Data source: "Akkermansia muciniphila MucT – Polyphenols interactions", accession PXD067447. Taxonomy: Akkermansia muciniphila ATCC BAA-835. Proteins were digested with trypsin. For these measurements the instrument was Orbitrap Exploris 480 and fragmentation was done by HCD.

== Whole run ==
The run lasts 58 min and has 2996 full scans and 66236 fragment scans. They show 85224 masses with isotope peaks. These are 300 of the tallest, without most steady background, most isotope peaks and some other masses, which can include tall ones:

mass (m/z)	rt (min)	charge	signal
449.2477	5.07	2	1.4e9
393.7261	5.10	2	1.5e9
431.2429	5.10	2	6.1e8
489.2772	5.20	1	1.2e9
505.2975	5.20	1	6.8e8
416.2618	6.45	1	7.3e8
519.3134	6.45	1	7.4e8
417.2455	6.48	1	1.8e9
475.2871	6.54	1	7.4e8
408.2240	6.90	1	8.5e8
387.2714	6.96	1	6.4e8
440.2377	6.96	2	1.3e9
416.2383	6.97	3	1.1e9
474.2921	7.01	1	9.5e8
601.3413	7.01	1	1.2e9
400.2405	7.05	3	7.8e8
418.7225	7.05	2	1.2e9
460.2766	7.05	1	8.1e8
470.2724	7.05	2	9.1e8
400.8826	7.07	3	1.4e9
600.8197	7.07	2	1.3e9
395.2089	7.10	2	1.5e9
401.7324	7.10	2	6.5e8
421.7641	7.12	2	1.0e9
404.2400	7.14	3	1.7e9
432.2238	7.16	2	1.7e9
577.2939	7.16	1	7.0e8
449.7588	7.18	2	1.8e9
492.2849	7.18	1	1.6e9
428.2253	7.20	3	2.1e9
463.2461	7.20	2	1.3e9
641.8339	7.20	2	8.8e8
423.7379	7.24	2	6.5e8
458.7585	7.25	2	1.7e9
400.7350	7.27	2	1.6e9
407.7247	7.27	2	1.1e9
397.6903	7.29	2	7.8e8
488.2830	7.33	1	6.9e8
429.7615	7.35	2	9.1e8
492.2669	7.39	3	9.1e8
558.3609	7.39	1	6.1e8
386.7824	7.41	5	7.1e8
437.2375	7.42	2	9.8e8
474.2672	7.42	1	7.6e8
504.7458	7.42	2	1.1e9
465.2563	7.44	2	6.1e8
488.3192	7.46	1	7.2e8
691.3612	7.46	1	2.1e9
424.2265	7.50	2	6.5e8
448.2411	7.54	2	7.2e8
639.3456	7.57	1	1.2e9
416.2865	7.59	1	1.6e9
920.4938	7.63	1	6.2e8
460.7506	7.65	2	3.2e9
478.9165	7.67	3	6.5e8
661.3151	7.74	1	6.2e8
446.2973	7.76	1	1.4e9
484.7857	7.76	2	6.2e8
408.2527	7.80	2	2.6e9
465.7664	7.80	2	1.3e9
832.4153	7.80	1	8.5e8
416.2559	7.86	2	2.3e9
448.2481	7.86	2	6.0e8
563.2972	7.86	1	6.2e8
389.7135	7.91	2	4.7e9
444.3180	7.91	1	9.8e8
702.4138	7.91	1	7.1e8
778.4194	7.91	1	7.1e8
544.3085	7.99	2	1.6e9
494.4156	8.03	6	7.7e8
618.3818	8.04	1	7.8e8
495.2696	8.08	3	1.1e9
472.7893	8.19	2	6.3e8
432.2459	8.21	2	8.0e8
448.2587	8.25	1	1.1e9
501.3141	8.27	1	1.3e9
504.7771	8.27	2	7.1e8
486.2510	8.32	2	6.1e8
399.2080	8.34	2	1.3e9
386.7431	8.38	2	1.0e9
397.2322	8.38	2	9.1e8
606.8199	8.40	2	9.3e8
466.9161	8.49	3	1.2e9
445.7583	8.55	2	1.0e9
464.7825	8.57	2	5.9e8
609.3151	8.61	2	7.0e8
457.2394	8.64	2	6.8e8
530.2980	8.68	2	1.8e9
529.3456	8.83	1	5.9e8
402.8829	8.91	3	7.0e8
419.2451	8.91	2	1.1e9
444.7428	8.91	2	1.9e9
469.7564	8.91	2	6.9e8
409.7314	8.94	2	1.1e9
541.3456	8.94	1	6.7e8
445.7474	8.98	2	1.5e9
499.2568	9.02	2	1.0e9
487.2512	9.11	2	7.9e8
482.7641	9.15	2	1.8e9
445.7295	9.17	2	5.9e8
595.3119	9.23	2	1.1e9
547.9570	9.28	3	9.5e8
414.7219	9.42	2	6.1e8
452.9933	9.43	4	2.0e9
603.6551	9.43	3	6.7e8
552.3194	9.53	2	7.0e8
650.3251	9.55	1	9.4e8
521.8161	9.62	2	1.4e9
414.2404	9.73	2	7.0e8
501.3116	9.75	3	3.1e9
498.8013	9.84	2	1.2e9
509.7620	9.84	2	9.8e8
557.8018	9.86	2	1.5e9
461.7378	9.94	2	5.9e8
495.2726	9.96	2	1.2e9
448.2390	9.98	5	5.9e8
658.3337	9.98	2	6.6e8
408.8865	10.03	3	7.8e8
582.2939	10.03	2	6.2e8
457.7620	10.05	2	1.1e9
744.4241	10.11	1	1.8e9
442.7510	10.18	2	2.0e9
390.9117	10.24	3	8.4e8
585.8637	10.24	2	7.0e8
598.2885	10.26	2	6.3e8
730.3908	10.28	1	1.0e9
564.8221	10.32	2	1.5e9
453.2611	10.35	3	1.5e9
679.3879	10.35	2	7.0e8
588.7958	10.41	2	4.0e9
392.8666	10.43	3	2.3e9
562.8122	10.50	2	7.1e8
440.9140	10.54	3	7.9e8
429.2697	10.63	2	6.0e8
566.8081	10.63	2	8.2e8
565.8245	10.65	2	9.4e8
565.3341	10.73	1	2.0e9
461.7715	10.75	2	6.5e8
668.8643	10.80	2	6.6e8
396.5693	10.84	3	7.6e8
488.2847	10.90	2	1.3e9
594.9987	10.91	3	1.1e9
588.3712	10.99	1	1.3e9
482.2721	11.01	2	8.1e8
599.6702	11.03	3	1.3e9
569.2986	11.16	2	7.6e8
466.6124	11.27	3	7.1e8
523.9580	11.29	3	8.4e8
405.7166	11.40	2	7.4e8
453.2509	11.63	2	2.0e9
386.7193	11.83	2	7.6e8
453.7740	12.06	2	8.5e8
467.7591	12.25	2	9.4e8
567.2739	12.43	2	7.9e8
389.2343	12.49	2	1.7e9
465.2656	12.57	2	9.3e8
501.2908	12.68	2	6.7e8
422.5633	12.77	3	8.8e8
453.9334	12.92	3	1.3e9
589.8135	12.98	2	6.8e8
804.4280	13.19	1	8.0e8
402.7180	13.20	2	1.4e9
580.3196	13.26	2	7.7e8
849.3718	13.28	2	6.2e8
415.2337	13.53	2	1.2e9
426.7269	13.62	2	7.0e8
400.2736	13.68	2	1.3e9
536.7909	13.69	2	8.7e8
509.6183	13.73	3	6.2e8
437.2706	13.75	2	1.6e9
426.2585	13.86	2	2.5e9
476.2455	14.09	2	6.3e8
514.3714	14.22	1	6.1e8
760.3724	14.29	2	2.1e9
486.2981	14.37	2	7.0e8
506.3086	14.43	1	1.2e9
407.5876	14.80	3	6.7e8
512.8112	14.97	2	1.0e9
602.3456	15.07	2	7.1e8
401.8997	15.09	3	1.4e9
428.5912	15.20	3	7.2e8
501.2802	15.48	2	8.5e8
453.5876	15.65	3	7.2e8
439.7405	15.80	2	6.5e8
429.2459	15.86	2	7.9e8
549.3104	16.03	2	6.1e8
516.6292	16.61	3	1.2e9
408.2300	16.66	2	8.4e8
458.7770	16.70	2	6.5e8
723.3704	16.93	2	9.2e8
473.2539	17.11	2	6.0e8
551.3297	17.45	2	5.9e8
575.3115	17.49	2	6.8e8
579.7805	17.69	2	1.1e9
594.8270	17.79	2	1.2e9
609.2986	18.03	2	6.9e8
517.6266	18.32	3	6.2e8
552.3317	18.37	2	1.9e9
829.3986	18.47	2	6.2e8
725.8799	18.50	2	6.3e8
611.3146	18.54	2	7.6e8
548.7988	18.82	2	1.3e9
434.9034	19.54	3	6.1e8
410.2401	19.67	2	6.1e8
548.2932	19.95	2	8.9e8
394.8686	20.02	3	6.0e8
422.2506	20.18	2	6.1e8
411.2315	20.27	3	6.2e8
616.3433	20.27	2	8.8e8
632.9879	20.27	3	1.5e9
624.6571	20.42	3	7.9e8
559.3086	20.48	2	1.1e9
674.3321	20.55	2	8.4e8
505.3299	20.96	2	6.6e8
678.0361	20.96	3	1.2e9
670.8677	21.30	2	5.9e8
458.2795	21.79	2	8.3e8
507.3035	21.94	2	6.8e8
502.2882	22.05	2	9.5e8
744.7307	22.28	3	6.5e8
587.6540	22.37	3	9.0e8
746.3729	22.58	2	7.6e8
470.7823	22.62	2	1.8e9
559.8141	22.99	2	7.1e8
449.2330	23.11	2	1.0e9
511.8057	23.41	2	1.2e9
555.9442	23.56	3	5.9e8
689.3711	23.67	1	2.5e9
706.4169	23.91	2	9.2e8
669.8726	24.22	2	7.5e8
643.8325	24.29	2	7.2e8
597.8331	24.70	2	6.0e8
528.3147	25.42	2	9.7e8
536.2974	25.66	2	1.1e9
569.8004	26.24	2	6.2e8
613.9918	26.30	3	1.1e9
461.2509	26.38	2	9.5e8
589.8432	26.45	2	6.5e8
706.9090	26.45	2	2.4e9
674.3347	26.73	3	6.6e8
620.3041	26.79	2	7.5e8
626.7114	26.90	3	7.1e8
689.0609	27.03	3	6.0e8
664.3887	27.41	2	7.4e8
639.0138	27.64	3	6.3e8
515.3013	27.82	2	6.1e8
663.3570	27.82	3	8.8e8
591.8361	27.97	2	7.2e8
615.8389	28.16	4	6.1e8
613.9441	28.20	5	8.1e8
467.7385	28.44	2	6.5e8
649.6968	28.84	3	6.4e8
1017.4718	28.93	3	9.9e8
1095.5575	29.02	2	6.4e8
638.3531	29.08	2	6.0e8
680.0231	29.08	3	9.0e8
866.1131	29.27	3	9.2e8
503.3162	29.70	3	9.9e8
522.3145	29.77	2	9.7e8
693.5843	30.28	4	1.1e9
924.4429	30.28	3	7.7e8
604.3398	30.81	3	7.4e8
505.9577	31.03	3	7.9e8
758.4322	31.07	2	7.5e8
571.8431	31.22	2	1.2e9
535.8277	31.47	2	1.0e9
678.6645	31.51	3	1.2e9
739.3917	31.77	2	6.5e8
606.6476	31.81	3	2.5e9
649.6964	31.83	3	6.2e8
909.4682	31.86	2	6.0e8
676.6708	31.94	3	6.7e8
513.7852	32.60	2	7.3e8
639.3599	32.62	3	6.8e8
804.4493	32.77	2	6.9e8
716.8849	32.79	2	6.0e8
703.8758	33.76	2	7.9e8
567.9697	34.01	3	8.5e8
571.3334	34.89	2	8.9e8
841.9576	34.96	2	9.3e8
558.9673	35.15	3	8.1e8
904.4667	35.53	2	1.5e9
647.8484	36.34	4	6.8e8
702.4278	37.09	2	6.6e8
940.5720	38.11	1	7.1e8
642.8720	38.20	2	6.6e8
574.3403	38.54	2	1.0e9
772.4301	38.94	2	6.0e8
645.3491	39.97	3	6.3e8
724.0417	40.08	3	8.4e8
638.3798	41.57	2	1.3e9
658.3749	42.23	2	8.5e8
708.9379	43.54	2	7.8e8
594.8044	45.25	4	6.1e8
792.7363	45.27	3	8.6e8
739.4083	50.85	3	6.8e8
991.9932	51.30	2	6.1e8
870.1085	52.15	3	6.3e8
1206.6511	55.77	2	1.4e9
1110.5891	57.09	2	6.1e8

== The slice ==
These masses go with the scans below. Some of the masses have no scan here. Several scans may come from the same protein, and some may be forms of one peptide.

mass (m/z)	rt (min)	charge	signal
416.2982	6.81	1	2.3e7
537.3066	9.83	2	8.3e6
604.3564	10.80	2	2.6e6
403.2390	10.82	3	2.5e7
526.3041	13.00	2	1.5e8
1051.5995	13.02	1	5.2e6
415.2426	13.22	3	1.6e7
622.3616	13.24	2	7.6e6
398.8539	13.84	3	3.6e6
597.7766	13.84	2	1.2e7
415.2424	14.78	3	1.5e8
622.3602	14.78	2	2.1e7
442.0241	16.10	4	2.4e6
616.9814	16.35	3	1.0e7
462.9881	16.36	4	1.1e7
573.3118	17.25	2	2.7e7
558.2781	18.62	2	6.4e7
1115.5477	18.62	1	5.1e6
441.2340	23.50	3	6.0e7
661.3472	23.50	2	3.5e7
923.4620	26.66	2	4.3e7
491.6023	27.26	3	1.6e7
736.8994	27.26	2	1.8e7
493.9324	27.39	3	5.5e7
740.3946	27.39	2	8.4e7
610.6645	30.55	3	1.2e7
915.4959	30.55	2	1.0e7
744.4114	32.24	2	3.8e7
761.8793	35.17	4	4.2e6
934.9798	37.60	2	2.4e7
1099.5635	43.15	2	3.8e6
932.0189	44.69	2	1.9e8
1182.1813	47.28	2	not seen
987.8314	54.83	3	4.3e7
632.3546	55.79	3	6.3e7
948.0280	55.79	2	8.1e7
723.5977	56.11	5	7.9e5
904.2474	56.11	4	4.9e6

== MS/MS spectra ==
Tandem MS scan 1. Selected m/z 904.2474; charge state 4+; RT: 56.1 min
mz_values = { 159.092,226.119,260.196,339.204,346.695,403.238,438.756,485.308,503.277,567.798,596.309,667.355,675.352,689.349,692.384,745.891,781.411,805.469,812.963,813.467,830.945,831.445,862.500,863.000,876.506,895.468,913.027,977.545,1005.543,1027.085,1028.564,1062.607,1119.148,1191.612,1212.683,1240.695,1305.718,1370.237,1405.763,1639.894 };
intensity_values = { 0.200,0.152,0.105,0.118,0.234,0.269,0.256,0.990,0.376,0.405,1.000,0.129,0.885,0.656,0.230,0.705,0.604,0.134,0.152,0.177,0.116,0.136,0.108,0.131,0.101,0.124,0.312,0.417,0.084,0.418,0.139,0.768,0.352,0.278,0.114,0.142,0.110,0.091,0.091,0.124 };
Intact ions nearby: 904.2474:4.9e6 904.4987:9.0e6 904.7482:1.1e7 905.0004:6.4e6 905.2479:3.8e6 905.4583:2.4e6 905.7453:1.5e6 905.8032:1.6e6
Explained peaks:
y2 +LK 260.196
y4 +PQ 485.308
y14++ 812.963
y15++ +V 862.500
y16++ +T 913.027
y17++ +E 977.545
y18++ +V 1027.085
y19++ +A 1062.607
y20++ +L 1119.148
y22++ +GW 1240.695
b6 692.384
b6++ 346.695
b7 +L 805.469
b7++ 403.238
b8 +A 876.506
b8++ 438.756
b9 +E 1005.543
b9++ 503.277
b10++ +E 567.798
b11 +G 1191.612
b11++ 596.309
b12++ +W 689.349
b13++ +L 745.891
b14++ +A 781.411
b15++ +V 830.945
b16++ +E 895.468
b6-NH3 675.352
int(PQ) 226.119
int(IPQ) 339.204
imm(W) 159.092
y14++ 13C 813.467
b15++ 13C 831.445
y15++ 13C 863.000
Suggested sequence: RPTISHLAEEGWLAVETVIDESVVRDIIPQLK (confidence 90%)
Source protein: ATP phosphoribosyltransferase (hisG, B2UR48)

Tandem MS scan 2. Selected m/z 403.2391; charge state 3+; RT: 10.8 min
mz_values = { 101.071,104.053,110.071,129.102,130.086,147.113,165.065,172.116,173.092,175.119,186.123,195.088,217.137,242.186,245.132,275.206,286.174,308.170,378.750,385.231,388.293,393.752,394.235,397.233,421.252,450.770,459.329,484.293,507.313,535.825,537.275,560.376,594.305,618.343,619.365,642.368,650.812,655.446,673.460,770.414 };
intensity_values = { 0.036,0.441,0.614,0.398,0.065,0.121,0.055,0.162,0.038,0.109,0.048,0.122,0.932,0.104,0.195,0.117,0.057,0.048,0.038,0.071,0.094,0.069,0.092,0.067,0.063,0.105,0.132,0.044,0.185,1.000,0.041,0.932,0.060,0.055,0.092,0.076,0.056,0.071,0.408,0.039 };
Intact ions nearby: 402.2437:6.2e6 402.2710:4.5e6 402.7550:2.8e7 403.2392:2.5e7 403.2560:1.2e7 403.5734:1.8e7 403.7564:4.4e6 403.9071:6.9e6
Explained peaks:
y1 +R 175.119
y7++ 394.235
y8++ +I 450.770
y9++ +L 507.313
y10++ +G 535.825
b2 +HG 195.088
b3 +L 308.170
b4 +I 421.252
y3-NH3 385.231
y4-NH3 484.293
y6-NH3 642.368
y7-NH3 770.414
b6-H2O 618.343
prec-H2O+++ 397.233
imm(Q) 101.071
imm(H) 110.071
Suggested sequence: HGLIQSAVARR (confidence 99%)
Source protein: Ribosome-binding factor A (rbfA, B2UQQ2)
Further peaks fit a co-eluting peptide: MLTALKK, 2+, precursor 402.75. Ions: y1 147.113, b2 245.132, y2 275.206, y3 388.293, y4 459.329, y5 560.376, y6 673.460

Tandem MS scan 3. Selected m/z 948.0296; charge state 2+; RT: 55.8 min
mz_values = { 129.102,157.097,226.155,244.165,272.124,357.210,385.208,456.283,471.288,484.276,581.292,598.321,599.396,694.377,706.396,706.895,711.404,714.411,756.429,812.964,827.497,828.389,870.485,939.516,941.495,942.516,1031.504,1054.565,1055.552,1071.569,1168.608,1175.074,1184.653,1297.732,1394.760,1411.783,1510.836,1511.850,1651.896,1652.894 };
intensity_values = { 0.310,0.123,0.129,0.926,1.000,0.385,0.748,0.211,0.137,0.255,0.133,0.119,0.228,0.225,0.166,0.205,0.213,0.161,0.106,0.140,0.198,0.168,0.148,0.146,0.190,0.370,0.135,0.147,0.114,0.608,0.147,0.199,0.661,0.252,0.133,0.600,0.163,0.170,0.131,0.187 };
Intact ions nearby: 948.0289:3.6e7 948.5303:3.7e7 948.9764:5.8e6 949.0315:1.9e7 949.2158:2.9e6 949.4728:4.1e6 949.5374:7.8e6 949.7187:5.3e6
Explained peaks:
y2 +PK 244.165
y4 +NL 471.288
y5 +K 599.396
y6 +D 714.411
y7 +I 827.497
y8 +D 942.516
y9 +E 1071.569
y10 +L 1184.653
y11 +L 1297.732
y12 +N 1411.783
y12++ 706.396
y13 +V 1510.836
b2 +GV 157.097
b3 +D 272.124
b4 +L 385.208
b5 +V 484.276
b6 +N 598.321
b7 +L 711.404
b15 1651.896
y2-H2O 226.155
y12-NH3 1394.760
b6-NH3 581.292
b7-NH3 694.377
a2 129.102
a5 456.283
prec-NH3++ 939.516
y12++ 13C 706.895
y13 13C 1511.850
b15 13C 1652.894
Suggested sequence: GVDLVNLLEDIDKNLPK (confidence 99%)
Source protein: Ribosome-binding factor A (rbfA, B2UQQ2)

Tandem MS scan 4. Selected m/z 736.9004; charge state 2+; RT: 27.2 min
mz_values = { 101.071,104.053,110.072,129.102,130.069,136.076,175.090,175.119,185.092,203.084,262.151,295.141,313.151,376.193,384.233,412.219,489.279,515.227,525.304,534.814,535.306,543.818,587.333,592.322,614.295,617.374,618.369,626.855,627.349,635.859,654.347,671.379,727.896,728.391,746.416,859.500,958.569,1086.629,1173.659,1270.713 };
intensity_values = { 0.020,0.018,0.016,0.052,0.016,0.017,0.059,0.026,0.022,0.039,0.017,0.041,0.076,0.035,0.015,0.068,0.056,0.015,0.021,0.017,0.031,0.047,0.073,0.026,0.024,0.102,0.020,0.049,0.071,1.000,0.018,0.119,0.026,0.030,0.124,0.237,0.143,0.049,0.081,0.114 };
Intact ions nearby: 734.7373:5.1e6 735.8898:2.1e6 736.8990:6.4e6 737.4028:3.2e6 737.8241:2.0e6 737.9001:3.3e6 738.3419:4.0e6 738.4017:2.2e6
Explained peaks:
y1 +R 175.119
y2 +S 262.151
y3 +N 376.193
y4 +L 489.279
y5 +K 617.374
y6 +E 746.416
y7 +L 859.500
y8 +V 958.569
y9 +Q 1086.629
y9++ 543.818
y10 +S 1173.659
y10++ 587.333
y11 +P 1270.713
y11++ 635.859
y12++ +A 671.379
b2 +MA 203.084
b5 +PSQ 515.227
b6 +V 614.295
y9-H2O++ 534.814
y9-NH3++ 535.306
y11-H2O++ 626.855
y11-NH3++ 627.349
a2 175.090
prec-H2O++ 727.896
prec-NH3++ 728.391
int(PS) 185.092
int(PSQ-H2O) 295.141
int(PSQ) 313.151
int(PSQV) 412.219
int(PSQVL) 525.304
int(PSQVLE) 654.347
imm(Q) 101.071
imm(M) 104.053
Suggested sequence: MAPSQVLEKLNSR (confidence 99%)
Source protein: Ribosome-binding factor A (rbfA, B2UQQ2)

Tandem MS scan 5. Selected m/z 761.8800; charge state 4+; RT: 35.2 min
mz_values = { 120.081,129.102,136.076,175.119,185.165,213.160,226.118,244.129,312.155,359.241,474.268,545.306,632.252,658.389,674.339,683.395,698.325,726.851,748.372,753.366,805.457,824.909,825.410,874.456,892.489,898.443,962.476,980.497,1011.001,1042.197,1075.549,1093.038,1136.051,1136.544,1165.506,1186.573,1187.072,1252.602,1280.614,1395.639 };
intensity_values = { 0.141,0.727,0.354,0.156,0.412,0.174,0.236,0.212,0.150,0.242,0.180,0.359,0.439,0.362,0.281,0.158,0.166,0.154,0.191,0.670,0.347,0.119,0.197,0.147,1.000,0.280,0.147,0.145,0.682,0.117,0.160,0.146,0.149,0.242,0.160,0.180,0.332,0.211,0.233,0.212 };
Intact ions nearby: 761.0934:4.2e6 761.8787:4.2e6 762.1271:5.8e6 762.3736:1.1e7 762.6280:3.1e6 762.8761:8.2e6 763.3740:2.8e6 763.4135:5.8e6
Explained peaks:
y13++ 824.909
y14++ +F 898.443
y15++ +Q 962.476
y16++ +P 1011.001
y16+++ 674.339
y18++ +SY 1136.051
y19++ +T 1186.573
b2 +IV 213.160
y1-H2O 129.102
a2 185.165
imm(F) 120.081
imm(Y) 136.076
y13++ 13C 825.410
y18++ 13C 1136.544
y19++ 13C 1187.072
Suggested sequence: IVDTLMTSYPQFIANRETMQDEWKK (confidence 90%)
Source protein: ATP phosphoribosyltransferase (hisG, B2UR48)

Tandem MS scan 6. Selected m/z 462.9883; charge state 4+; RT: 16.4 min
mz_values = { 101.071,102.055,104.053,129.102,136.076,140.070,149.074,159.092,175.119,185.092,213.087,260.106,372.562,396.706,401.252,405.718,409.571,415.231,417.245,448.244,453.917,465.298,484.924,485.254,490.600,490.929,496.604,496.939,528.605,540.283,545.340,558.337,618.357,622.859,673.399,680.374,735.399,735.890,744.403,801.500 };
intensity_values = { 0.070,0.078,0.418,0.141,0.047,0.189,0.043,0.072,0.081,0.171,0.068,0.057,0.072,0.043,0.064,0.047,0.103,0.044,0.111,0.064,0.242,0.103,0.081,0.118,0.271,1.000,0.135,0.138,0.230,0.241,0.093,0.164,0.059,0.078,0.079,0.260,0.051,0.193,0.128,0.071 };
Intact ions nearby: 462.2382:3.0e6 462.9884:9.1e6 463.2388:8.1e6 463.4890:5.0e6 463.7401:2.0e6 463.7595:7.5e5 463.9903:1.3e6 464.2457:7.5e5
Explained peaks:
y1 +R 175.119
y3 +LE 417.245
y4 +K 545.340
y5 +Q 673.399
y6 +K 801.500
y6++ 401.252
y7++ +K 465.298
y8++ +W 558.337
y8+++ 372.562
y9++ +E 622.859
y10++ +D 680.374
y10+++ 453.917
y11++ +Q 744.403
y11+++ 496.604
y12+++ +M 540.283
y11-H2O++ 735.399
y11-NH3++ 735.890
b2-H2O 213.087
a1 102.055
int(MQ) 260.106
imm(Q) 101.071
imm(M) 104.053
imm(W) 159.092
y11+++ 13C 496.939
Suggested sequence: ETMQDEWKKQKLER (confidence 99%)
Source protein: ATP phosphoribosyltransferase (hisG, B2UR48)

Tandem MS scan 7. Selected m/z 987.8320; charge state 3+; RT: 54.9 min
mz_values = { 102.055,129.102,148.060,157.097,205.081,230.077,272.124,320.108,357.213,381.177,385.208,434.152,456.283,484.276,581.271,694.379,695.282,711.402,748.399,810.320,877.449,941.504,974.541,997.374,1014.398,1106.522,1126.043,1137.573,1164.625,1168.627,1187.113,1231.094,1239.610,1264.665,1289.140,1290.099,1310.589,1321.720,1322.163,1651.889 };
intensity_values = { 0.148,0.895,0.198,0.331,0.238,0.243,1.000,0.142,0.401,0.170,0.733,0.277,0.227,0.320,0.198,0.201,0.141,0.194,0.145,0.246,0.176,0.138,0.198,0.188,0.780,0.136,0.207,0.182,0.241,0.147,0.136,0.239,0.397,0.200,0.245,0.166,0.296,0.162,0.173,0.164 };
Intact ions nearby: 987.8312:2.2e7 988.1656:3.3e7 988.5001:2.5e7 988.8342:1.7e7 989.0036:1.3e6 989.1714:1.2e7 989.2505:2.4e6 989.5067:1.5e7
Against scan 3, this peptide measures about 1066.43 Da heavier. Shared peaks include that scan's b2, b3, b4, b5, b7 and b15. Shifted by that mass, divided by the ion's charge: that scan's y2 to 1310.589 (y13 here), y12++ to 1239.610 (y23++ here).
Explained peaks:
y1 +E 148.060
y2 +G 205.081
y3 +D 320.108
y4 +N 434.152
y10 1014.398
y13 +PKA 1310.589
y21++ 1126.043
y23++ +NL 1239.610
y24++ +V 1289.140
b2 +GV 157.097
b3 +D 272.124
b4 +L 385.208
b5 +V 484.276
b7 +NL 711.402
b15 1651.889
b18++ +PKA 974.541
b22++ 1164.625
b24++ +AE 1264.665
y10-NH3 997.374
y23-NH3++ 1231.094
b7-NH3 694.379
a2 129.102
a4 357.213
a5 456.283
int(ND) 230.077
int(PPAD) 381.177
imm(E) 102.055
Suggested sequence: GVDLVNLLEDIDKNLPKAPPADAENDGE (confidence 90%)
Source protein: Ribosome-binding factor A (rbfA, B2UQQ2)

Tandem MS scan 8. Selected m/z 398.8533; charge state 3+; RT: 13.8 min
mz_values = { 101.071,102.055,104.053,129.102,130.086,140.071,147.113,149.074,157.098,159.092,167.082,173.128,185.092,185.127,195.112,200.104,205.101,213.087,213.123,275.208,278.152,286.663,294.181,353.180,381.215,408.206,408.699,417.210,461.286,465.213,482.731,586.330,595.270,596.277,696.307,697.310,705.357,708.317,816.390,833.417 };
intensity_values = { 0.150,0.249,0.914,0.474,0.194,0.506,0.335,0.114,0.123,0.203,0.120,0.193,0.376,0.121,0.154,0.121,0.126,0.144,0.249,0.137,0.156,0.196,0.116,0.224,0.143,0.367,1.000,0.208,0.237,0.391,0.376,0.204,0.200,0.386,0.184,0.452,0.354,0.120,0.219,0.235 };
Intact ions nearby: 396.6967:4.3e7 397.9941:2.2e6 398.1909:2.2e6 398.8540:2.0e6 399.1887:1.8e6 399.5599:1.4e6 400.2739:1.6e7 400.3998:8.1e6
Against scan 6, the neutral mass is about 654.39 Da lighter. Shifted by that mass, divided by the ion's charge: that scan's y6 to 147.113 (y1 here), y10++ to 353.180 (y5++ here), y11++ to 417.210 (y6++ here).
Explained peaks:
y1 +K 147.113
y2 +K 275.208
y3 +W 461.286
y5 +DE 705.357
y5++ 353.180
y6 +Q 833.417
y6++ 417.210
y7++ +M 482.731
y1-H2O 129.102
y1-NH3 130.086
y4-H2O++ 286.663
y6-NH3 816.390
y6-H2O++ 408.206
y6-NH3++ 408.699
b2-H2O 213.087
a1 102.055
imm(Q) 101.071
imm(M) 104.053
imm(W) 159.092
Suggested sequence: ETMQDEWKK (confidence 99%)
Source protein: ATP phosphoribosyltransferase (hisG, B2UR48)

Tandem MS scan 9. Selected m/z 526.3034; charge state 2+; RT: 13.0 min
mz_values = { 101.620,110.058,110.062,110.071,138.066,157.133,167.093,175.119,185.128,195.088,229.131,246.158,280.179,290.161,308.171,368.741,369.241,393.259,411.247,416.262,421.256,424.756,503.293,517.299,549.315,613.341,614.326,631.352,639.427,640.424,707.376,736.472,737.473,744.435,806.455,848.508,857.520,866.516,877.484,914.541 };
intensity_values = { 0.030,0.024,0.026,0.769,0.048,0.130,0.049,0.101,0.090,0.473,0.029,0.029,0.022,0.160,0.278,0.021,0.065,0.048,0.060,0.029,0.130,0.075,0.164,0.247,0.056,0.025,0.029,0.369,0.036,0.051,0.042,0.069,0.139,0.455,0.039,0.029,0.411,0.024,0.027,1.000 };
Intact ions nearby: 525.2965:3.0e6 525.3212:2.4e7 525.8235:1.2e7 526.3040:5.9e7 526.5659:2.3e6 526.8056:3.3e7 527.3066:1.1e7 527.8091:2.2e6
Compared with scan 2, the neutral mass is about 156.10 Da lighter. Shared peaks include that scan's b2, b3, b4 and y1.
Explained peaks:
y1 +R 175.119
y2 +A 246.158
y4 +AV 416.262
y5 +S 503.293
y6 +Q 631.352
y7 +I 744.435
y8 +L 857.520
y9 +G 914.541
b2 +HG 195.088
b3 +L 308.171
b4 +I 421.256
b5 +Q 549.315
b7 +SA 707.376
b8 +V 806.455
b9 +A 877.484
y2-NH3 229.131
y6-H2O 613.341
y6-NH3 614.326
b3-H2O 290.161
a2 167.093
a3 280.179
a4 393.259
prec-H2O++ 517.299
imm(H) 110.071
Suggested sequence: HGLIQSAVAR (confidence 99%)
Source protein: Ribosome-binding factor A (rbfA, B2UQQ2)

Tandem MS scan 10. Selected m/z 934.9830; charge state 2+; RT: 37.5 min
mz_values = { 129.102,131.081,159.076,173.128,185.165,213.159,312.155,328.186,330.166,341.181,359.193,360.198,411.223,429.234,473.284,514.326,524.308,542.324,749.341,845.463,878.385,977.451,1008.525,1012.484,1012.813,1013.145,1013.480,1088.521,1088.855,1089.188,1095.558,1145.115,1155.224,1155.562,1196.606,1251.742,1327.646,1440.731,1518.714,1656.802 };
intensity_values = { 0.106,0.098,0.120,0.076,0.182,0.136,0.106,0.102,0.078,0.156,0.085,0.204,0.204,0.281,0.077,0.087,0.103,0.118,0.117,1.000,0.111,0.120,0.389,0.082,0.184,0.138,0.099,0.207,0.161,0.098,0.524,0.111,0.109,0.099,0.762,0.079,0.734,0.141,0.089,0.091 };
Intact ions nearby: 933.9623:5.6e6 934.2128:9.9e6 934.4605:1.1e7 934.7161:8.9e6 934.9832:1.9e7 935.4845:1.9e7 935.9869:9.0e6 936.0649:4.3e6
Explained peaks:
y3 +ANR 360.198
y4 +I 473.284
y7 +PQF 845.463
y8 +Y 1008.525
y9 +S 1095.558
y10 +T 1196.606
y11 +M 1327.646
y12 +L 1440.731
y14 +DT 1656.802
b2 +IV 213.159
b3 +D 328.186
b4 +T 429.234
b5 +L 542.324
b4-H2O 411.223
b5-H2O 524.308
a2 185.165
a5 514.326
int(DTL-H2O) 312.155
int(DTL) 330.166
Suggested sequence: IVDTLMTSYPQFIANR (confidence 99%)
Source protein: ATP phosphoribosyltransferase (hisG, B2UR48)

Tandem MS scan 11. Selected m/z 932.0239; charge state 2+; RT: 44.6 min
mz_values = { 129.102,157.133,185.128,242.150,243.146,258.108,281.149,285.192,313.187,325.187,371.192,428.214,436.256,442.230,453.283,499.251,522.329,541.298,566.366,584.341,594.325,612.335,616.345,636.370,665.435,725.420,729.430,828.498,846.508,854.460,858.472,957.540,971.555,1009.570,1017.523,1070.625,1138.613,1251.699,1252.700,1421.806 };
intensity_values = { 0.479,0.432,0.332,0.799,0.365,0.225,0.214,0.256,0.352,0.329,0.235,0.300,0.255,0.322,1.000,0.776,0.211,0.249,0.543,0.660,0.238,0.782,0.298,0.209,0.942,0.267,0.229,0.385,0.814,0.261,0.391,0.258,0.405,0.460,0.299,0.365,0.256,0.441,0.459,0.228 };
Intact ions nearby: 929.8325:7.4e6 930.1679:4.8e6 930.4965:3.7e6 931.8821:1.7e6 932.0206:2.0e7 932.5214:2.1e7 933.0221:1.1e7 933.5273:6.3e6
Explained peaks:
y2 +VY 281.149
y4 +KL 522.329
y5 +N 636.370
y7 +PL 846.508
y8 +Y 1009.570
y9 +E 1138.613
y10 +I 1251.699
y12 +GI 1421.806
b2 +AL 185.128
b3 +G 242.150
b4 +A 313.187
b5 +E 442.230
b6 +G 499.251
b7 +I 612.335
b8 +I 725.420
b9 +E 854.460
b10 +Y 1017.523
b7-H2O 594.325
a2 157.133
a4 285.192
a7 584.341
int(NK) 243.146
int(GAE) 258.108
int(PLN) 325.187
int(LGAE) 371.192
int(PLNK) 453.283
int(PLNKL) 566.366
int(PLNKLV) 665.435
y10 13C 1252.700
Suggested sequence: ALGAEGIIEYPLNKLVY (confidence 90%)
Source protein: ATP phosphoribosyltransferase (hisG, B2UR48)

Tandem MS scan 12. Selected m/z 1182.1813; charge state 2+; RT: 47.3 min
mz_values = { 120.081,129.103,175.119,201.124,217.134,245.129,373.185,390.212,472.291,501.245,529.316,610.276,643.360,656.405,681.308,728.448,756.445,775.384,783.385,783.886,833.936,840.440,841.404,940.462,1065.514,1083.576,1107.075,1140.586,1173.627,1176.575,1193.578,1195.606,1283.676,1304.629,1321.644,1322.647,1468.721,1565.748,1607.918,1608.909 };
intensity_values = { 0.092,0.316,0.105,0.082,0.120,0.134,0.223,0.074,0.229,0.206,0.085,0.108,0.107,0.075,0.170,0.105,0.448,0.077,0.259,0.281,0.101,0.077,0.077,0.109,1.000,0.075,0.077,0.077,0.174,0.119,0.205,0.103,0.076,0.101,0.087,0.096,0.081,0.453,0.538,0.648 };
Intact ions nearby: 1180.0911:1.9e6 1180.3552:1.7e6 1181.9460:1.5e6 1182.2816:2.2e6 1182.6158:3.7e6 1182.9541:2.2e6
Explained peaks:
y1 +R 175.119
y4 +PSL 472.291
y6 +AL 656.405
y16 1607.918
b5 529.316
b6 +N 643.360
b7 +L 756.445
a2 129.103
a7 728.448
y16 13C 1608.909
Suggested sequence: VGLKMNLPAASLNGLVEALPSLR (confidence 90%)
Source protein: ATP phosphoribosyltransferase (hisG, B2UR48)
Further peaks fit a co-eluting peptide: LSPFGGPGAEQVNKIVAAELPFQQPSSLAGFAGCR, 3+, precursor 1181.95. Ions: b2 201.124, y6 610.276, y11 1065.514, y12 1193.578, y15 1565.748

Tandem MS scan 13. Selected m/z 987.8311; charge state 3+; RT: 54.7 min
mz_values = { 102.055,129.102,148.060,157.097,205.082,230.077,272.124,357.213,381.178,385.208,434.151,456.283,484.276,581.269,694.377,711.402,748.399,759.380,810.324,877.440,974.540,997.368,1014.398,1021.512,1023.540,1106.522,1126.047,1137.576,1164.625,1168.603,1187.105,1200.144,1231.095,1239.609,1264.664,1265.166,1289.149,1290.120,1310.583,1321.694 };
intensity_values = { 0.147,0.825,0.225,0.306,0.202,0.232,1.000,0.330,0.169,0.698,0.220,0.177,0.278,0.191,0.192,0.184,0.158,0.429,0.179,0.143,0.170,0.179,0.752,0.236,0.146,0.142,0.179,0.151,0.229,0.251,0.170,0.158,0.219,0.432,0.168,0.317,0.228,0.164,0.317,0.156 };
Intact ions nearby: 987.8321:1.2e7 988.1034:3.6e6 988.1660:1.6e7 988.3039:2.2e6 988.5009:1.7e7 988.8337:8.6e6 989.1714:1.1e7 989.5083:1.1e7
The same precursor as scan 7 and at about the same time. The peaks in common include scan 7's b24++, y1, y2, y4, y10, y13, y21++ and y23++.
Explained peaks:
y1 +E 148.060
y2 +G 205.082
y4 +ND 434.151
y10 1014.398
y13 +PKA 1310.583
y21++ 1126.047
y23++ +NL 1239.609
b2 +GV 157.097
b3 +D 272.124
b4 +L 385.208
b5 +V 484.276
b7 +NL 711.402
b18++ 974.540
b22++ 1164.625
b23++ +A 1200.144
b24++ +E 1264.664
b25++ +N 1321.694
y10-NH3 997.368
y23-NH3++ 1231.095
b7-NH3 694.377
a2 129.102
a4 357.213
a5 456.283
int(ND) 230.077
int(PPAD) 381.178
imm(E) 102.055
b24++ 13C 1265.166
Suggested sequence: GVDLVNLLEDIDKNLPKAPPADAENDGE (confidence 90%)
Source protein: Ribosome-binding factor A (rbfA, B2UQQ2)

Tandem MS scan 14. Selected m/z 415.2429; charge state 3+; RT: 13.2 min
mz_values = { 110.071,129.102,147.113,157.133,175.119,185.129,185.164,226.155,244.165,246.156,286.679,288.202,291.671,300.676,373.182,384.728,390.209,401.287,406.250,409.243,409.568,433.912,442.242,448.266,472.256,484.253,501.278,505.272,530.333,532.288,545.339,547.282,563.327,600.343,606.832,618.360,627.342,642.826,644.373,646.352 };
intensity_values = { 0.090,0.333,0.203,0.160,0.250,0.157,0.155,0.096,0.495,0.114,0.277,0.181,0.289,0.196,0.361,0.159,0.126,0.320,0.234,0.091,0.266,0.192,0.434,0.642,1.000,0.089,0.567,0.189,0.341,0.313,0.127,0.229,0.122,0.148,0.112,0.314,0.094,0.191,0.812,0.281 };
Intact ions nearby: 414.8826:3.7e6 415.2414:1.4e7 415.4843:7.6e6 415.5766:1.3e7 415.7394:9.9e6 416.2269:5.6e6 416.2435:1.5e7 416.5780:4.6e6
Explained peaks:
y1 +R 175.119
y2 +L 288.202
y3 +L 401.287
y4 +E 530.333
y5 +N 644.373
b3 +RTD 373.182
b4 +K 501.278
b5 +V 600.343
b5++ 300.676
y5-NH3 627.342
b4-NH3 484.253
b5-H2O++ 291.671
prec-H2O+++ 409.243
prec-NH3+++ 409.568
Suggested sequence: RTDKVNELLR (confidence 99%)
Source protein: Ribosome-binding factor A (rbfA, B2UQQ2)

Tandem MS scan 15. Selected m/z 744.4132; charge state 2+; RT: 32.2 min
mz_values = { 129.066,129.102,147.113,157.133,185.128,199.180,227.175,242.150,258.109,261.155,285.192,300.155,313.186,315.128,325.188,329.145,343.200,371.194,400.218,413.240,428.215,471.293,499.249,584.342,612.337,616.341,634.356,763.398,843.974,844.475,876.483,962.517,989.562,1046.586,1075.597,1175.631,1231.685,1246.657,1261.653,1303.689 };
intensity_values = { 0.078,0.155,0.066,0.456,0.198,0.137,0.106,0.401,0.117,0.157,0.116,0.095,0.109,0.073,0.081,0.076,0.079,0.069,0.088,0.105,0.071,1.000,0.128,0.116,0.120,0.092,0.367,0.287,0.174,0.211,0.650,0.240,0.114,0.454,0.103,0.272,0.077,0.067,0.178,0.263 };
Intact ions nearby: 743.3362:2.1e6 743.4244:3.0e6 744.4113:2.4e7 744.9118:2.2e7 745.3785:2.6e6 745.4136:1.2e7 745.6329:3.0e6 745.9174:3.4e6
Against scan 11, this peptide measures about 375.22 Da lighter. Recurring here: that scan's b2, b3, b4, b6 and b7. Shifted by that mass: scan 11's y4 to 147.113 (y1 here), y5 to 261.155 (y2 here), y7 to 471.293 (y4 here), y8 to 634.356 (y5 here), y9 to 763.398 (y6 here).
Explained peaks:
y1 +K 147.113
y2 +N 261.155
y4 +PL 471.293
y5 +Y 634.356
y6 +E 763.398
y7 +I 876.483
y8 +I 989.562
y9 +G 1046.586
y10 +E 1175.631
y11 +A 1246.657
y12 +G 1303.689
b2 +AL 185.128
b3 +G 242.150
b4 +A 313.186
b6 +EG 499.249
b7 +I 612.337
y1-H2O 129.102
a2 157.133
a4 285.192
a7 584.342
int(GA) 129.066
int(II-CO) 199.180
int(II) 227.175
int(GAE) 258.109
int(EGI) 300.155
int(GAEG) 315.128
int(PLN) 325.188
int(LGAE) 371.194
int(EGII) 413.240
Suggested sequence: ALGAEGIIEYPLNK (confidence 99%)
Source protein: ATP phosphoribosyltransferase (hisG, B2UR48)

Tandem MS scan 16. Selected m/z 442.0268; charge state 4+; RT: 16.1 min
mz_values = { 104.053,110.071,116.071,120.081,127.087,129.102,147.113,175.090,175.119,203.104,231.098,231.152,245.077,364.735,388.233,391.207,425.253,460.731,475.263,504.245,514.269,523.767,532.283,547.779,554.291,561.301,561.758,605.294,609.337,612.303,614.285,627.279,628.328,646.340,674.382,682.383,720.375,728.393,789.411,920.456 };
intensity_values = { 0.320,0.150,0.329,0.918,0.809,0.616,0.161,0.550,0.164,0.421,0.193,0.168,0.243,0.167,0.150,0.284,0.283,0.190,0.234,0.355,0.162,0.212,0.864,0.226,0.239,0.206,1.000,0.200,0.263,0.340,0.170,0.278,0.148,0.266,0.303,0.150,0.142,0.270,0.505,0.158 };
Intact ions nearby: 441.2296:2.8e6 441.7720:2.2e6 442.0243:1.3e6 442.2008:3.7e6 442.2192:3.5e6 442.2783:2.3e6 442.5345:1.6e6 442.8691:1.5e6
Explained peaks: no ion series assigned
Suggested sequence: unknown

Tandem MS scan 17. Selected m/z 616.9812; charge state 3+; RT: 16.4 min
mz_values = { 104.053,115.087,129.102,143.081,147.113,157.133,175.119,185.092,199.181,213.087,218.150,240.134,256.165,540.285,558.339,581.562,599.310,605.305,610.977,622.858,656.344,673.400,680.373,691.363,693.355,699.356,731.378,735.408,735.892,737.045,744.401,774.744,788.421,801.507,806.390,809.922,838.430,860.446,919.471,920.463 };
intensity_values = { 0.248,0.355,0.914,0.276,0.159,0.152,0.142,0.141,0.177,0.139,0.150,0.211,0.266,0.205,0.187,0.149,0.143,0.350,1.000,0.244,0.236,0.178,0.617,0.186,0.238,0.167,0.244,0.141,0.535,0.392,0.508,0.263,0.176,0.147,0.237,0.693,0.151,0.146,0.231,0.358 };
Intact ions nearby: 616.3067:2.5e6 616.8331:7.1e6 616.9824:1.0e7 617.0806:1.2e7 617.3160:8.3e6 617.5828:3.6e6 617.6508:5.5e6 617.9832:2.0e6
Same neutral mass as scan 6, at another charge and at about the same time. Recurring here: that scan's y1, y5, y8++, y9++, y10++, y11++ and y12+++.
Explained peaks:
y1 +R 175.119
y5 673.400
y8++ +WKK 558.339
y9++ +E 622.858
y10++ +D 680.373
y11++ +Q 744.401
y12++ +M 809.922
y12+++ 540.285
y13++ +T 860.446
y11-NH3++ 735.892
b2-H2O 213.087
prec-H2O+++ 610.977
imm(M) 104.053
Suggested sequence: ETMQDEWKKQKLER (confidence 99%)
Source protein: ATP phosphoribosyltransferase (hisG, B2UR48)

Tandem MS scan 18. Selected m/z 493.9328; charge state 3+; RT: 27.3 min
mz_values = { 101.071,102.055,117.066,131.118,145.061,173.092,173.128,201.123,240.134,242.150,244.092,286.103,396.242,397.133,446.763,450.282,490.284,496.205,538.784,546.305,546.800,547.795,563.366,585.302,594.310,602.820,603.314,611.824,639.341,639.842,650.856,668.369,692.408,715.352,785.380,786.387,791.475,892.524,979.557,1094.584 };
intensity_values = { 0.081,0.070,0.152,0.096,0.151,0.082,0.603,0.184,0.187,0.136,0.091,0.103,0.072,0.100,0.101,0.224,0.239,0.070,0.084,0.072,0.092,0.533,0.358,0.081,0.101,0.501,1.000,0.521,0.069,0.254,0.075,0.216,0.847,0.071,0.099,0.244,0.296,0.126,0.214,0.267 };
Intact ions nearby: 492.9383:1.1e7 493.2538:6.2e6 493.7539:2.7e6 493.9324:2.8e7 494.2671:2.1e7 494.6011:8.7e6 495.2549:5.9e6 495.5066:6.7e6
Explained peaks:
y3 +FRK 450.282
y4 +L 563.366
y5 +E 692.408
y6 +V 791.475
y6++ 396.242
y7 +T 892.524
y7++ 446.763
y8 +S 979.557
y8++ 490.284
y9 +D 1094.584
y9++ 547.795
y10++ +Q 611.824
y11++ +L 668.369
b2 +GS 145.061
y10-H2O++ 602.820
y10-NH3++ 603.314
b3-H2O 240.134
a2 117.066
int(SL-CO) 173.128
int(SL) 201.123
int(LQ) 242.150
int(QD) 244.092
int(ELFR) 546.305
imm(Q) 101.071
imm(E) 102.055
Suggested sequence: GSLQDSTVELFRK (confidence 99%)
Source protein: ATP phosphoribosyltransferase (hisG, B2UR48)

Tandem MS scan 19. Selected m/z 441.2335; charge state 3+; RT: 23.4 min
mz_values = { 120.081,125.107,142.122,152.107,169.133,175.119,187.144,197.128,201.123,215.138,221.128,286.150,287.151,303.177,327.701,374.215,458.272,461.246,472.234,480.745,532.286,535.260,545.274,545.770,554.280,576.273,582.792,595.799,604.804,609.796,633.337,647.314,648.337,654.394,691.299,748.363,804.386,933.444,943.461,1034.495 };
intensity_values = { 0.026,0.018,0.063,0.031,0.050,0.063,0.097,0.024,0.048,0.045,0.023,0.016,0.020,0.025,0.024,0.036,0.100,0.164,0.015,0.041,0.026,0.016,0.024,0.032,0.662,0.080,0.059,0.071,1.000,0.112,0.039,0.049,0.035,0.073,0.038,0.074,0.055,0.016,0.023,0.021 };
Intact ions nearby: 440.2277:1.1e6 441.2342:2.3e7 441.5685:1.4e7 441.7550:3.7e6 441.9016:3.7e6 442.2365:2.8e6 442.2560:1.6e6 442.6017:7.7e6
Explained peaks:
y1 +R 175.119
y2 +Q 303.177
y3 +A 374.215
y4 +S 461.246
y5 +D 576.273
y6 +D 691.299
y7 +L 804.386
y8++ +R 480.745
y9++ +F 554.280
y10++ +T 604.804
b2 +LT 215.138
y2-NH3 286.150
y8-NH3 943.461
y8-NH3++ 472.234
y9-H2O++ 545.274
y9-NH3++ 545.770
y10-H2O++ 595.799
b2-H2O 197.128
a2 187.144
int(FRLD) 532.286
imm(F) 120.081
Suggested sequence: LTFRLDDSAQR (confidence 99%)
Source protein: Ribosome-binding factor A (rbfA, B2UQQ2)

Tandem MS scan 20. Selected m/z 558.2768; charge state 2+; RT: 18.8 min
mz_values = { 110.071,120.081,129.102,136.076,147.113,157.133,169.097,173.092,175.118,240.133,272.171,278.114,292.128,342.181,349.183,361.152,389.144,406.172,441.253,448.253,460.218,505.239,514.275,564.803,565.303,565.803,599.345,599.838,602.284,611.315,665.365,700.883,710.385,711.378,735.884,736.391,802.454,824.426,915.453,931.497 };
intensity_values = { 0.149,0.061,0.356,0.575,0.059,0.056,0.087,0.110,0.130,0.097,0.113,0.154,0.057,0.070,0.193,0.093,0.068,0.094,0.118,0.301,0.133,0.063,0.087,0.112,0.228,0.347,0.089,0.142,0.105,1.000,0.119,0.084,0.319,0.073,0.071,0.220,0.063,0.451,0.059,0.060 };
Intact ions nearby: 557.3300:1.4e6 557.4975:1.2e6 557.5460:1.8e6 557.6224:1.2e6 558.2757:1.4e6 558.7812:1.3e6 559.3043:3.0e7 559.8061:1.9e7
Explained peaks:
y1 +R 175.118
y3 +SS 349.183
y4 +V 448.253
y5 +Y 611.315
y6 +V 710.385
y7 +N 824.426
b3 +AGY 292.128
b4 +N 406.172
b5 +V 505.239
b4-NH3 389.144
int(YN) 278.114
imm(Y) 136.076
Suggested sequence: AGYNVYVSSR (confidence 99%)
Source protein: ATP phosphoribosyltransferase (hisG, B2UR48)

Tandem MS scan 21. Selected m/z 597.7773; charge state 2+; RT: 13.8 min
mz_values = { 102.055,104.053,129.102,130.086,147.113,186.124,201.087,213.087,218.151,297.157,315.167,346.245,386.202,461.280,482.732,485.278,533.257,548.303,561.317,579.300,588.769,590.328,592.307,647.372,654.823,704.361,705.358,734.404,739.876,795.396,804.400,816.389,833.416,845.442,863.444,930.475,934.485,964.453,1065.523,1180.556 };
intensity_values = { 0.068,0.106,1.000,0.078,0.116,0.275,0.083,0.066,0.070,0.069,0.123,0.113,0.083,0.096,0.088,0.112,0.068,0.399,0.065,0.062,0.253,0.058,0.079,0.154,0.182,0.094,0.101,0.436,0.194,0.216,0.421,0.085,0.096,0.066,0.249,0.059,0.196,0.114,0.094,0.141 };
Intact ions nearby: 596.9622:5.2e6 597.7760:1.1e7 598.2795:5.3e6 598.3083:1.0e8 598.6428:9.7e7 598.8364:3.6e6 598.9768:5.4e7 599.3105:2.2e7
The same neutral mass as scan 8, in a different charge state and at about the same time. Recurring here: scan 8's y1, y3, y5, y6 and y7++.
Explained peaks:
y1 +K 147.113
y3 +WK 461.280
y4 +E 590.328
y5 +D 705.358
y6 +Q 833.416
y7 +M 964.453
y7++ 482.732
y8 +T 1065.523
y8++ 533.257
y1-H2O 129.102
y1-NH3 130.086
y6-NH3 816.389
b2-H2O 213.087
a1 102.055
prec-H2O++ 588.769
imm(M) 104.053
Suggested sequence: ETMQDEWKK (confidence 99%)
Source protein: ATP phosphoribosyltransferase (hisG, B2UR48)
Further peaks fit a co-eluting peptide: GKEAVKDMAESVSDKAK, 3+, precursor 598.31. Ions: b2 186.124, y2 218.151, b3 315.167, y3 346.245, b4 386.202, y5 548.303, y6 647.372, y7 734.404, y8 863.444, b9 930.475, y9 934.485, y11 1180.556

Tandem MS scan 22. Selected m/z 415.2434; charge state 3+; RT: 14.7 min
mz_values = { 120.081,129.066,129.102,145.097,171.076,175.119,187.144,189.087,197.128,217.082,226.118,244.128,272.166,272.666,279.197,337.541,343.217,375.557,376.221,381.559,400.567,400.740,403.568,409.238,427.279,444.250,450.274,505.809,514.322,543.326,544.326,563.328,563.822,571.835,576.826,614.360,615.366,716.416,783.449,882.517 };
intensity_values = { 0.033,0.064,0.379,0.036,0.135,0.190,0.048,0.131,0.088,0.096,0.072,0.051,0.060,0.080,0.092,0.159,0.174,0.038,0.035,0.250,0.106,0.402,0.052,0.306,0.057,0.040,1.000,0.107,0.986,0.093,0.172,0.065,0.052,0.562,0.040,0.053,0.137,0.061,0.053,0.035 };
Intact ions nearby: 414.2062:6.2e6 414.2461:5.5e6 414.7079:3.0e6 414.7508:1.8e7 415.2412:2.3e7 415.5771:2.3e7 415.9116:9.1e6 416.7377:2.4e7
Explained peaks:
y1 +R 175.119
y4++ +LLR 279.197
y6++ +NE 400.740
y7++ +V 450.274
y8++ +K 514.322
y8+++ 343.217
y9++ +D 571.835
y9+++ 381.559
b2 +TD 217.082
b4 +KV 444.250
y3-NH3 427.279
y6-NH3 783.449
y7-NH3 882.517
y8-NH3++ 505.809
y9-NH3++ 563.328
a2 189.087
prec-H2O+++ 409.238
int(DK) 244.128
Suggested sequence: TDKVNELLRR (confidence 99%)
Source protein: Ribosome-binding factor A (rbfA, B2UQQ2)

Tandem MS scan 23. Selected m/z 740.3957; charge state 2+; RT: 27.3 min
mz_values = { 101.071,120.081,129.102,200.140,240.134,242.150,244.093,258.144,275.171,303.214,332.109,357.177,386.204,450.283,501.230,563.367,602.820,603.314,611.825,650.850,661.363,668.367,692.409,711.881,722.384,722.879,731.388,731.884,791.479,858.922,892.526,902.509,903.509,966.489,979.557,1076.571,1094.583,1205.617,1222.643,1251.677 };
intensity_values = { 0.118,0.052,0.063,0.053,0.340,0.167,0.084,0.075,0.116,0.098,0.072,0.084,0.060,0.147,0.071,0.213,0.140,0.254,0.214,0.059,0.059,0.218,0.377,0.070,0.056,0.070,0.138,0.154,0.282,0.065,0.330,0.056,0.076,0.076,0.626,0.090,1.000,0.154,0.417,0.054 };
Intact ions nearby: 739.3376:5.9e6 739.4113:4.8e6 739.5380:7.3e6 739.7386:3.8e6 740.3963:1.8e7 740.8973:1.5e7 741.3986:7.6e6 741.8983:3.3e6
The same neutral mass as scan 18, at another charge and at about the same time. Recurring here: scan 18's y4, y5, y6, y7, y8, y9, y10++ and y11++.
Explained peaks:
y2 +RK 303.214
y3 +F 450.283
y4 +L 563.367
y5 +E 692.409
y6 +V 791.479
y7 +T 892.526
y8 +S 979.557
y9 +D 1094.583
y10 +Q 1222.643
y10++ 611.825
y11++ +L 668.367
y12++ +S 711.881
b3 +GSL 258.144
b4 +Q 386.204
b5 +D 501.230
y1-H2O 129.102
y9-H2O 1076.571
y10-NH3 1205.617
y10-H2O++ 602.820
y10-NH3++ 603.314
b3-H2O 240.134
prec-H2O++ 731.388
prec-NH3++ 731.884
int(LQ) 242.150
int(QD) 244.093
int(LQD) 357.177
imm(Q) 101.071
imm(F) 120.081
Suggested sequence: GSLQDSTVELFRK (confidence 99%)
Source protein: ATP phosphoribosyltransferase (hisG, B2UR48)

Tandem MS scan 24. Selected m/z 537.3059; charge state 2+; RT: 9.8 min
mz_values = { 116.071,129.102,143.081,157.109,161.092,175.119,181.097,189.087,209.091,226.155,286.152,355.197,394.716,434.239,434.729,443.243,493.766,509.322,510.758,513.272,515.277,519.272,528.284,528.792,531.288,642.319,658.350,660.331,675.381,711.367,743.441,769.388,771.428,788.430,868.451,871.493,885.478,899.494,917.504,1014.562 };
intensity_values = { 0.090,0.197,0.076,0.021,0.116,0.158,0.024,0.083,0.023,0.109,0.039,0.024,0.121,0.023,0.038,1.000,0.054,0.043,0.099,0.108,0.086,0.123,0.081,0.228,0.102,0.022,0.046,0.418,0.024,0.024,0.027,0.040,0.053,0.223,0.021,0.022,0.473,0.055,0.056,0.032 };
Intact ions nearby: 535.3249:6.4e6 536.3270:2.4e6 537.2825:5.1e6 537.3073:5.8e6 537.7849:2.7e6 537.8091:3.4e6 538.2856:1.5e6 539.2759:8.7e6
Explained peaks:
y1 +R 175.119
y6 675.381
y8 +EI 917.504
b2 +RE 286.152
b6 658.350
b7 +I 771.428
b8 +Q 899.494
y1-H2O 157.109
a7 743.441
a8 871.493
prec-NH3++ 528.792
Suggested sequence: REIGTTIQR (confidence 90%)
Source protein: Ribosome-binding factor A (rbfA, B2UQQ2)

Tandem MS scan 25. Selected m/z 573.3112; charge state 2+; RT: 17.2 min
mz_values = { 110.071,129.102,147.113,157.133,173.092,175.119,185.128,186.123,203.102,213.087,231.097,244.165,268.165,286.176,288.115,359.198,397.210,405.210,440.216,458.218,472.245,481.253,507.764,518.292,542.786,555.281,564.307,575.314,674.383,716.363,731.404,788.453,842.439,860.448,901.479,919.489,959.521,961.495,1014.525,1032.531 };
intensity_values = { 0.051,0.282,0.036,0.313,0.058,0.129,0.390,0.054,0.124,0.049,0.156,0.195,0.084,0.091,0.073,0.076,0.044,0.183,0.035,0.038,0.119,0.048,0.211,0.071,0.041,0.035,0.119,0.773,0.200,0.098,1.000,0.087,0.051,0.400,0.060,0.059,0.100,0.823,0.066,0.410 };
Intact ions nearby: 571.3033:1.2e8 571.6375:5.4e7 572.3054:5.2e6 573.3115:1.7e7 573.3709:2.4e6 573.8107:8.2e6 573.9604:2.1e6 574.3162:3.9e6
Explained peaks:
y1 +R 175.119
y3 +TE 405.210
y4 +I 518.292
y5 +G 575.314
y6 +V 674.383
y7 +G 731.404
y8 +E 860.448
y9 +T 961.495
y9++ 481.253
y10 +A 1032.531
b2 +IA 185.128
b3 +T 286.176
b5 +EG 472.245
y8-H2O 842.439
y10-H2O 1014.525
y10-H2O++ 507.764
b3-H2O 268.165
b4-H2O 397.210
a2 157.133
prec-H2O++ 564.307
int(AT) 173.092
int(TE-CO) 203.102
int(TE-H2O) 213.087
int(TE) 231.097
Suggested sequence: IATEGVGITER (confidence 99%)
Source protein: ATP phosphoribosyltransferase (hisG, B2UR48)

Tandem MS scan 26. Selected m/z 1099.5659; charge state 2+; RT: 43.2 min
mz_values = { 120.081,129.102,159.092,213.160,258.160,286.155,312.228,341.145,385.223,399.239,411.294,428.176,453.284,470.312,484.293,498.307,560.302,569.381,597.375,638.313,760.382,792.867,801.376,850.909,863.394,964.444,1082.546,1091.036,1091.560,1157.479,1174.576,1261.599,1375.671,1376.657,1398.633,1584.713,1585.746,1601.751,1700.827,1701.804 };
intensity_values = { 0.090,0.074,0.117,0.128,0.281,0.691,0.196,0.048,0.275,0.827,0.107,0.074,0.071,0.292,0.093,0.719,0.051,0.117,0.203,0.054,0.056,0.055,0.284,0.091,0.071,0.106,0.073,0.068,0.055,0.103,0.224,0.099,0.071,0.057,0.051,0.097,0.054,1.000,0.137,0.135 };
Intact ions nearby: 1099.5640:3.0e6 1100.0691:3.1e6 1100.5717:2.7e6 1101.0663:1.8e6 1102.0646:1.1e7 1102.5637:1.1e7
Explained peaks:
y5 560.302
y7 +AE 760.382
y8 +C 863.394
y9 +T 964.444
y11 +PI 1174.576
y12 +S 1261.599
y15 +PEN 1601.751
y15++ 801.376
y16 +V 1700.827
y16++ 850.909
b2 +WV 286.155
b3 +L 399.239
b4 +V 498.307
b5 +V 597.375
y1-H2O 129.102
y15-NH3 1584.713
y15-NH3++ 792.867
a2 258.160
a4 470.312
a5 569.381
prec-NH3++ 1091.036
int(VL) 213.160
int(VLV) 312.228
int(PEN) 341.145
int(VLVV) 411.294
int(PENS) 428.176
int(PENSPI) 638.313
imm(W) 159.092
Suggested sequence: WVLVVPENSPITCAEDLQGK (confidence 99%)
Source protein: ATP phosphoribosyltransferase (hisG, B2UR48)

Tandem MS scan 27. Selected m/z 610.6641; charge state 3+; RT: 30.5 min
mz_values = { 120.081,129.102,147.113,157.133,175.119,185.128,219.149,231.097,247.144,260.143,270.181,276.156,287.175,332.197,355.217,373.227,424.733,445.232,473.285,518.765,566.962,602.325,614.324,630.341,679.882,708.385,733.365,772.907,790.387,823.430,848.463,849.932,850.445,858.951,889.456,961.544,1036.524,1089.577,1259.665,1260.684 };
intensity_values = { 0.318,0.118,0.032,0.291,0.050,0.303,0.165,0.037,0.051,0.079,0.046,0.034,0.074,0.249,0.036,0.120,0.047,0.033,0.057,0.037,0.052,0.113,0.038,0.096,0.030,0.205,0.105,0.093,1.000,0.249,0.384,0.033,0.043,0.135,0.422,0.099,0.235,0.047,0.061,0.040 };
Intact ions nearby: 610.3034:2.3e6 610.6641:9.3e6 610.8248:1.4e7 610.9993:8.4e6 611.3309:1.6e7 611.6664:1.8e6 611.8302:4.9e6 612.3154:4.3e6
Compared with scan 25, this peptide measures about 684.36 Da heavier. The peaks in common include scan 25's b2. Shifted by that mass, divided by the ion's charge: scan 25's y3 to 1089.577 (y8 here), y5 to 1259.665 (y10 here), y9++ to 823.430 (y14++ here).
Explained peaks:
y1 +K 147.113
y2 +E 276.156
y8 1089.577
y10 +GI 1259.665
y10++ 630.341
y11++ +V 679.882
y12++ +G 708.385
y13++ +E 772.907
y14++ +T 823.430
y15++ +A 858.951
b2 +IA 185.128
y1-H2O 129.102
y15-NH3++ 850.445
a2 157.133
int(VGI) 270.181
Suggested sequence: IATEGVGITERWLQEK (confidence 99%)
Source protein: ATP phosphoribosyltransferase (hisG, B2UR48)
Further peaks fit a co-eluting peptide: ALFVGMEQAVR, 2+, precursor 610.82. Ions: y1 175.119, b3 332.197, y4 473.285, y5 602.325, y6 733.365, y7 790.387, y8 889.456, y9 1036.524

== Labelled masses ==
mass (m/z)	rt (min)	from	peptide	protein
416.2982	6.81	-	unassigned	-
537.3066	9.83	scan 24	REIGTTIQR	rbfA
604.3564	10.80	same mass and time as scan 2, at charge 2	HGLIQSAVARR	rbfA
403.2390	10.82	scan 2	HGLIQSAVARR	rbfA
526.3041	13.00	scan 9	HGLIQSAVAR	rbfA
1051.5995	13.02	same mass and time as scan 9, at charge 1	HGLIQSAVAR	rbfA
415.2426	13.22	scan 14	RTDKVNELLR	rbfA
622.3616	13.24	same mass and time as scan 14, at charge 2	RTDKVNELLR	rbfA
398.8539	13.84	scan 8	ETMQDEWKK	hisG
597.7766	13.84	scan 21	ETMQDEWKK	hisG
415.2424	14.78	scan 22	TDKVNELLRR	rbfA
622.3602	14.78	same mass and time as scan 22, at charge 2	TDKVNELLRR	rbfA
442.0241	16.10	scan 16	unassigned	-
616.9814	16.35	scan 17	ETMQDEWKKQKLER	hisG
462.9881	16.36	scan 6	ETMQDEWKKQKLER	hisG
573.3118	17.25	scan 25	IATEGVGITER	hisG
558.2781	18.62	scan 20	AGYNVYVSSR	hisG
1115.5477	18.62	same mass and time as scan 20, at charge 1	AGYNVYVSSR	hisG
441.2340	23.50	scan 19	LTFRLDDSAQR	rbfA
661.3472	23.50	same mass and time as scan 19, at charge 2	LTFRLDDSAQR	rbfA
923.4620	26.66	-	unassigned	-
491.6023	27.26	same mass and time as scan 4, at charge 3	MAPSQVLEKLNSR	rbfA
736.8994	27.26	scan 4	MAPSQVLEKLNSR	rbfA
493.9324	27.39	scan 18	GSLQDSTVELFRK	hisG
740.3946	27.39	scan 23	GSLQDSTVELFRK	hisG
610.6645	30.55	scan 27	IATEGVGITERWLQEK	hisG
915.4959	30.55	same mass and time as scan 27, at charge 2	IATEGVGITERWLQEK	hisG
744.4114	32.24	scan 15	ALGAEGIIEYPLNK	hisG
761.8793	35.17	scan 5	IVDTLMTSYPQFIANRETMQDEWKK	hisG
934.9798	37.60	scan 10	IVDTLMTSYPQFIANR	hisG
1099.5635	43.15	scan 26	WVLVVPENSPITCAEDLQGK	hisG
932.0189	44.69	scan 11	ALGAEGIIEYPLNKLVY	hisG
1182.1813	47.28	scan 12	VGLKMNLPAASLNGLVEALPSLR	hisG
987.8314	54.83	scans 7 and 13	GVDLVNLLEDIDKNLPKAPPADAENDGE	rbfA
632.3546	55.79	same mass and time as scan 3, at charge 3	GVDLVNLLEDIDKNLPK	rbfA
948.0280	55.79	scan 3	GVDLVNLLEDIDKNLPK	rbfA
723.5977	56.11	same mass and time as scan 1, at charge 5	RPTISHLAEEGWLAVETVIDESVVRDIIPQLK	hisG
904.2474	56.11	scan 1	RPTISHLAEEGWLAVETVIDESVVRDIIPQLK	hisG

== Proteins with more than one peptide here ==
- Scans 1, 5, 6, 8, 10, 11, 12, 15, 17, 18, 20, 21, 23, 25, 26 and 27: 13 peptides of ATP phosphoribosyltransferase (hisG, B2UR48). These scans cover residues 12-34, 99-118, 120-135, 176-205 and 220-291 of its 291 residues.
- Scans 2, 3, 4, 7, 9, 13, 14, 19, 22 and 24: 9 peptides of Ribosome-binding factor A (rbfA, B2UQQ2). These scans cover residues 4-22, 55-78 and 87-125 of its 125 residues.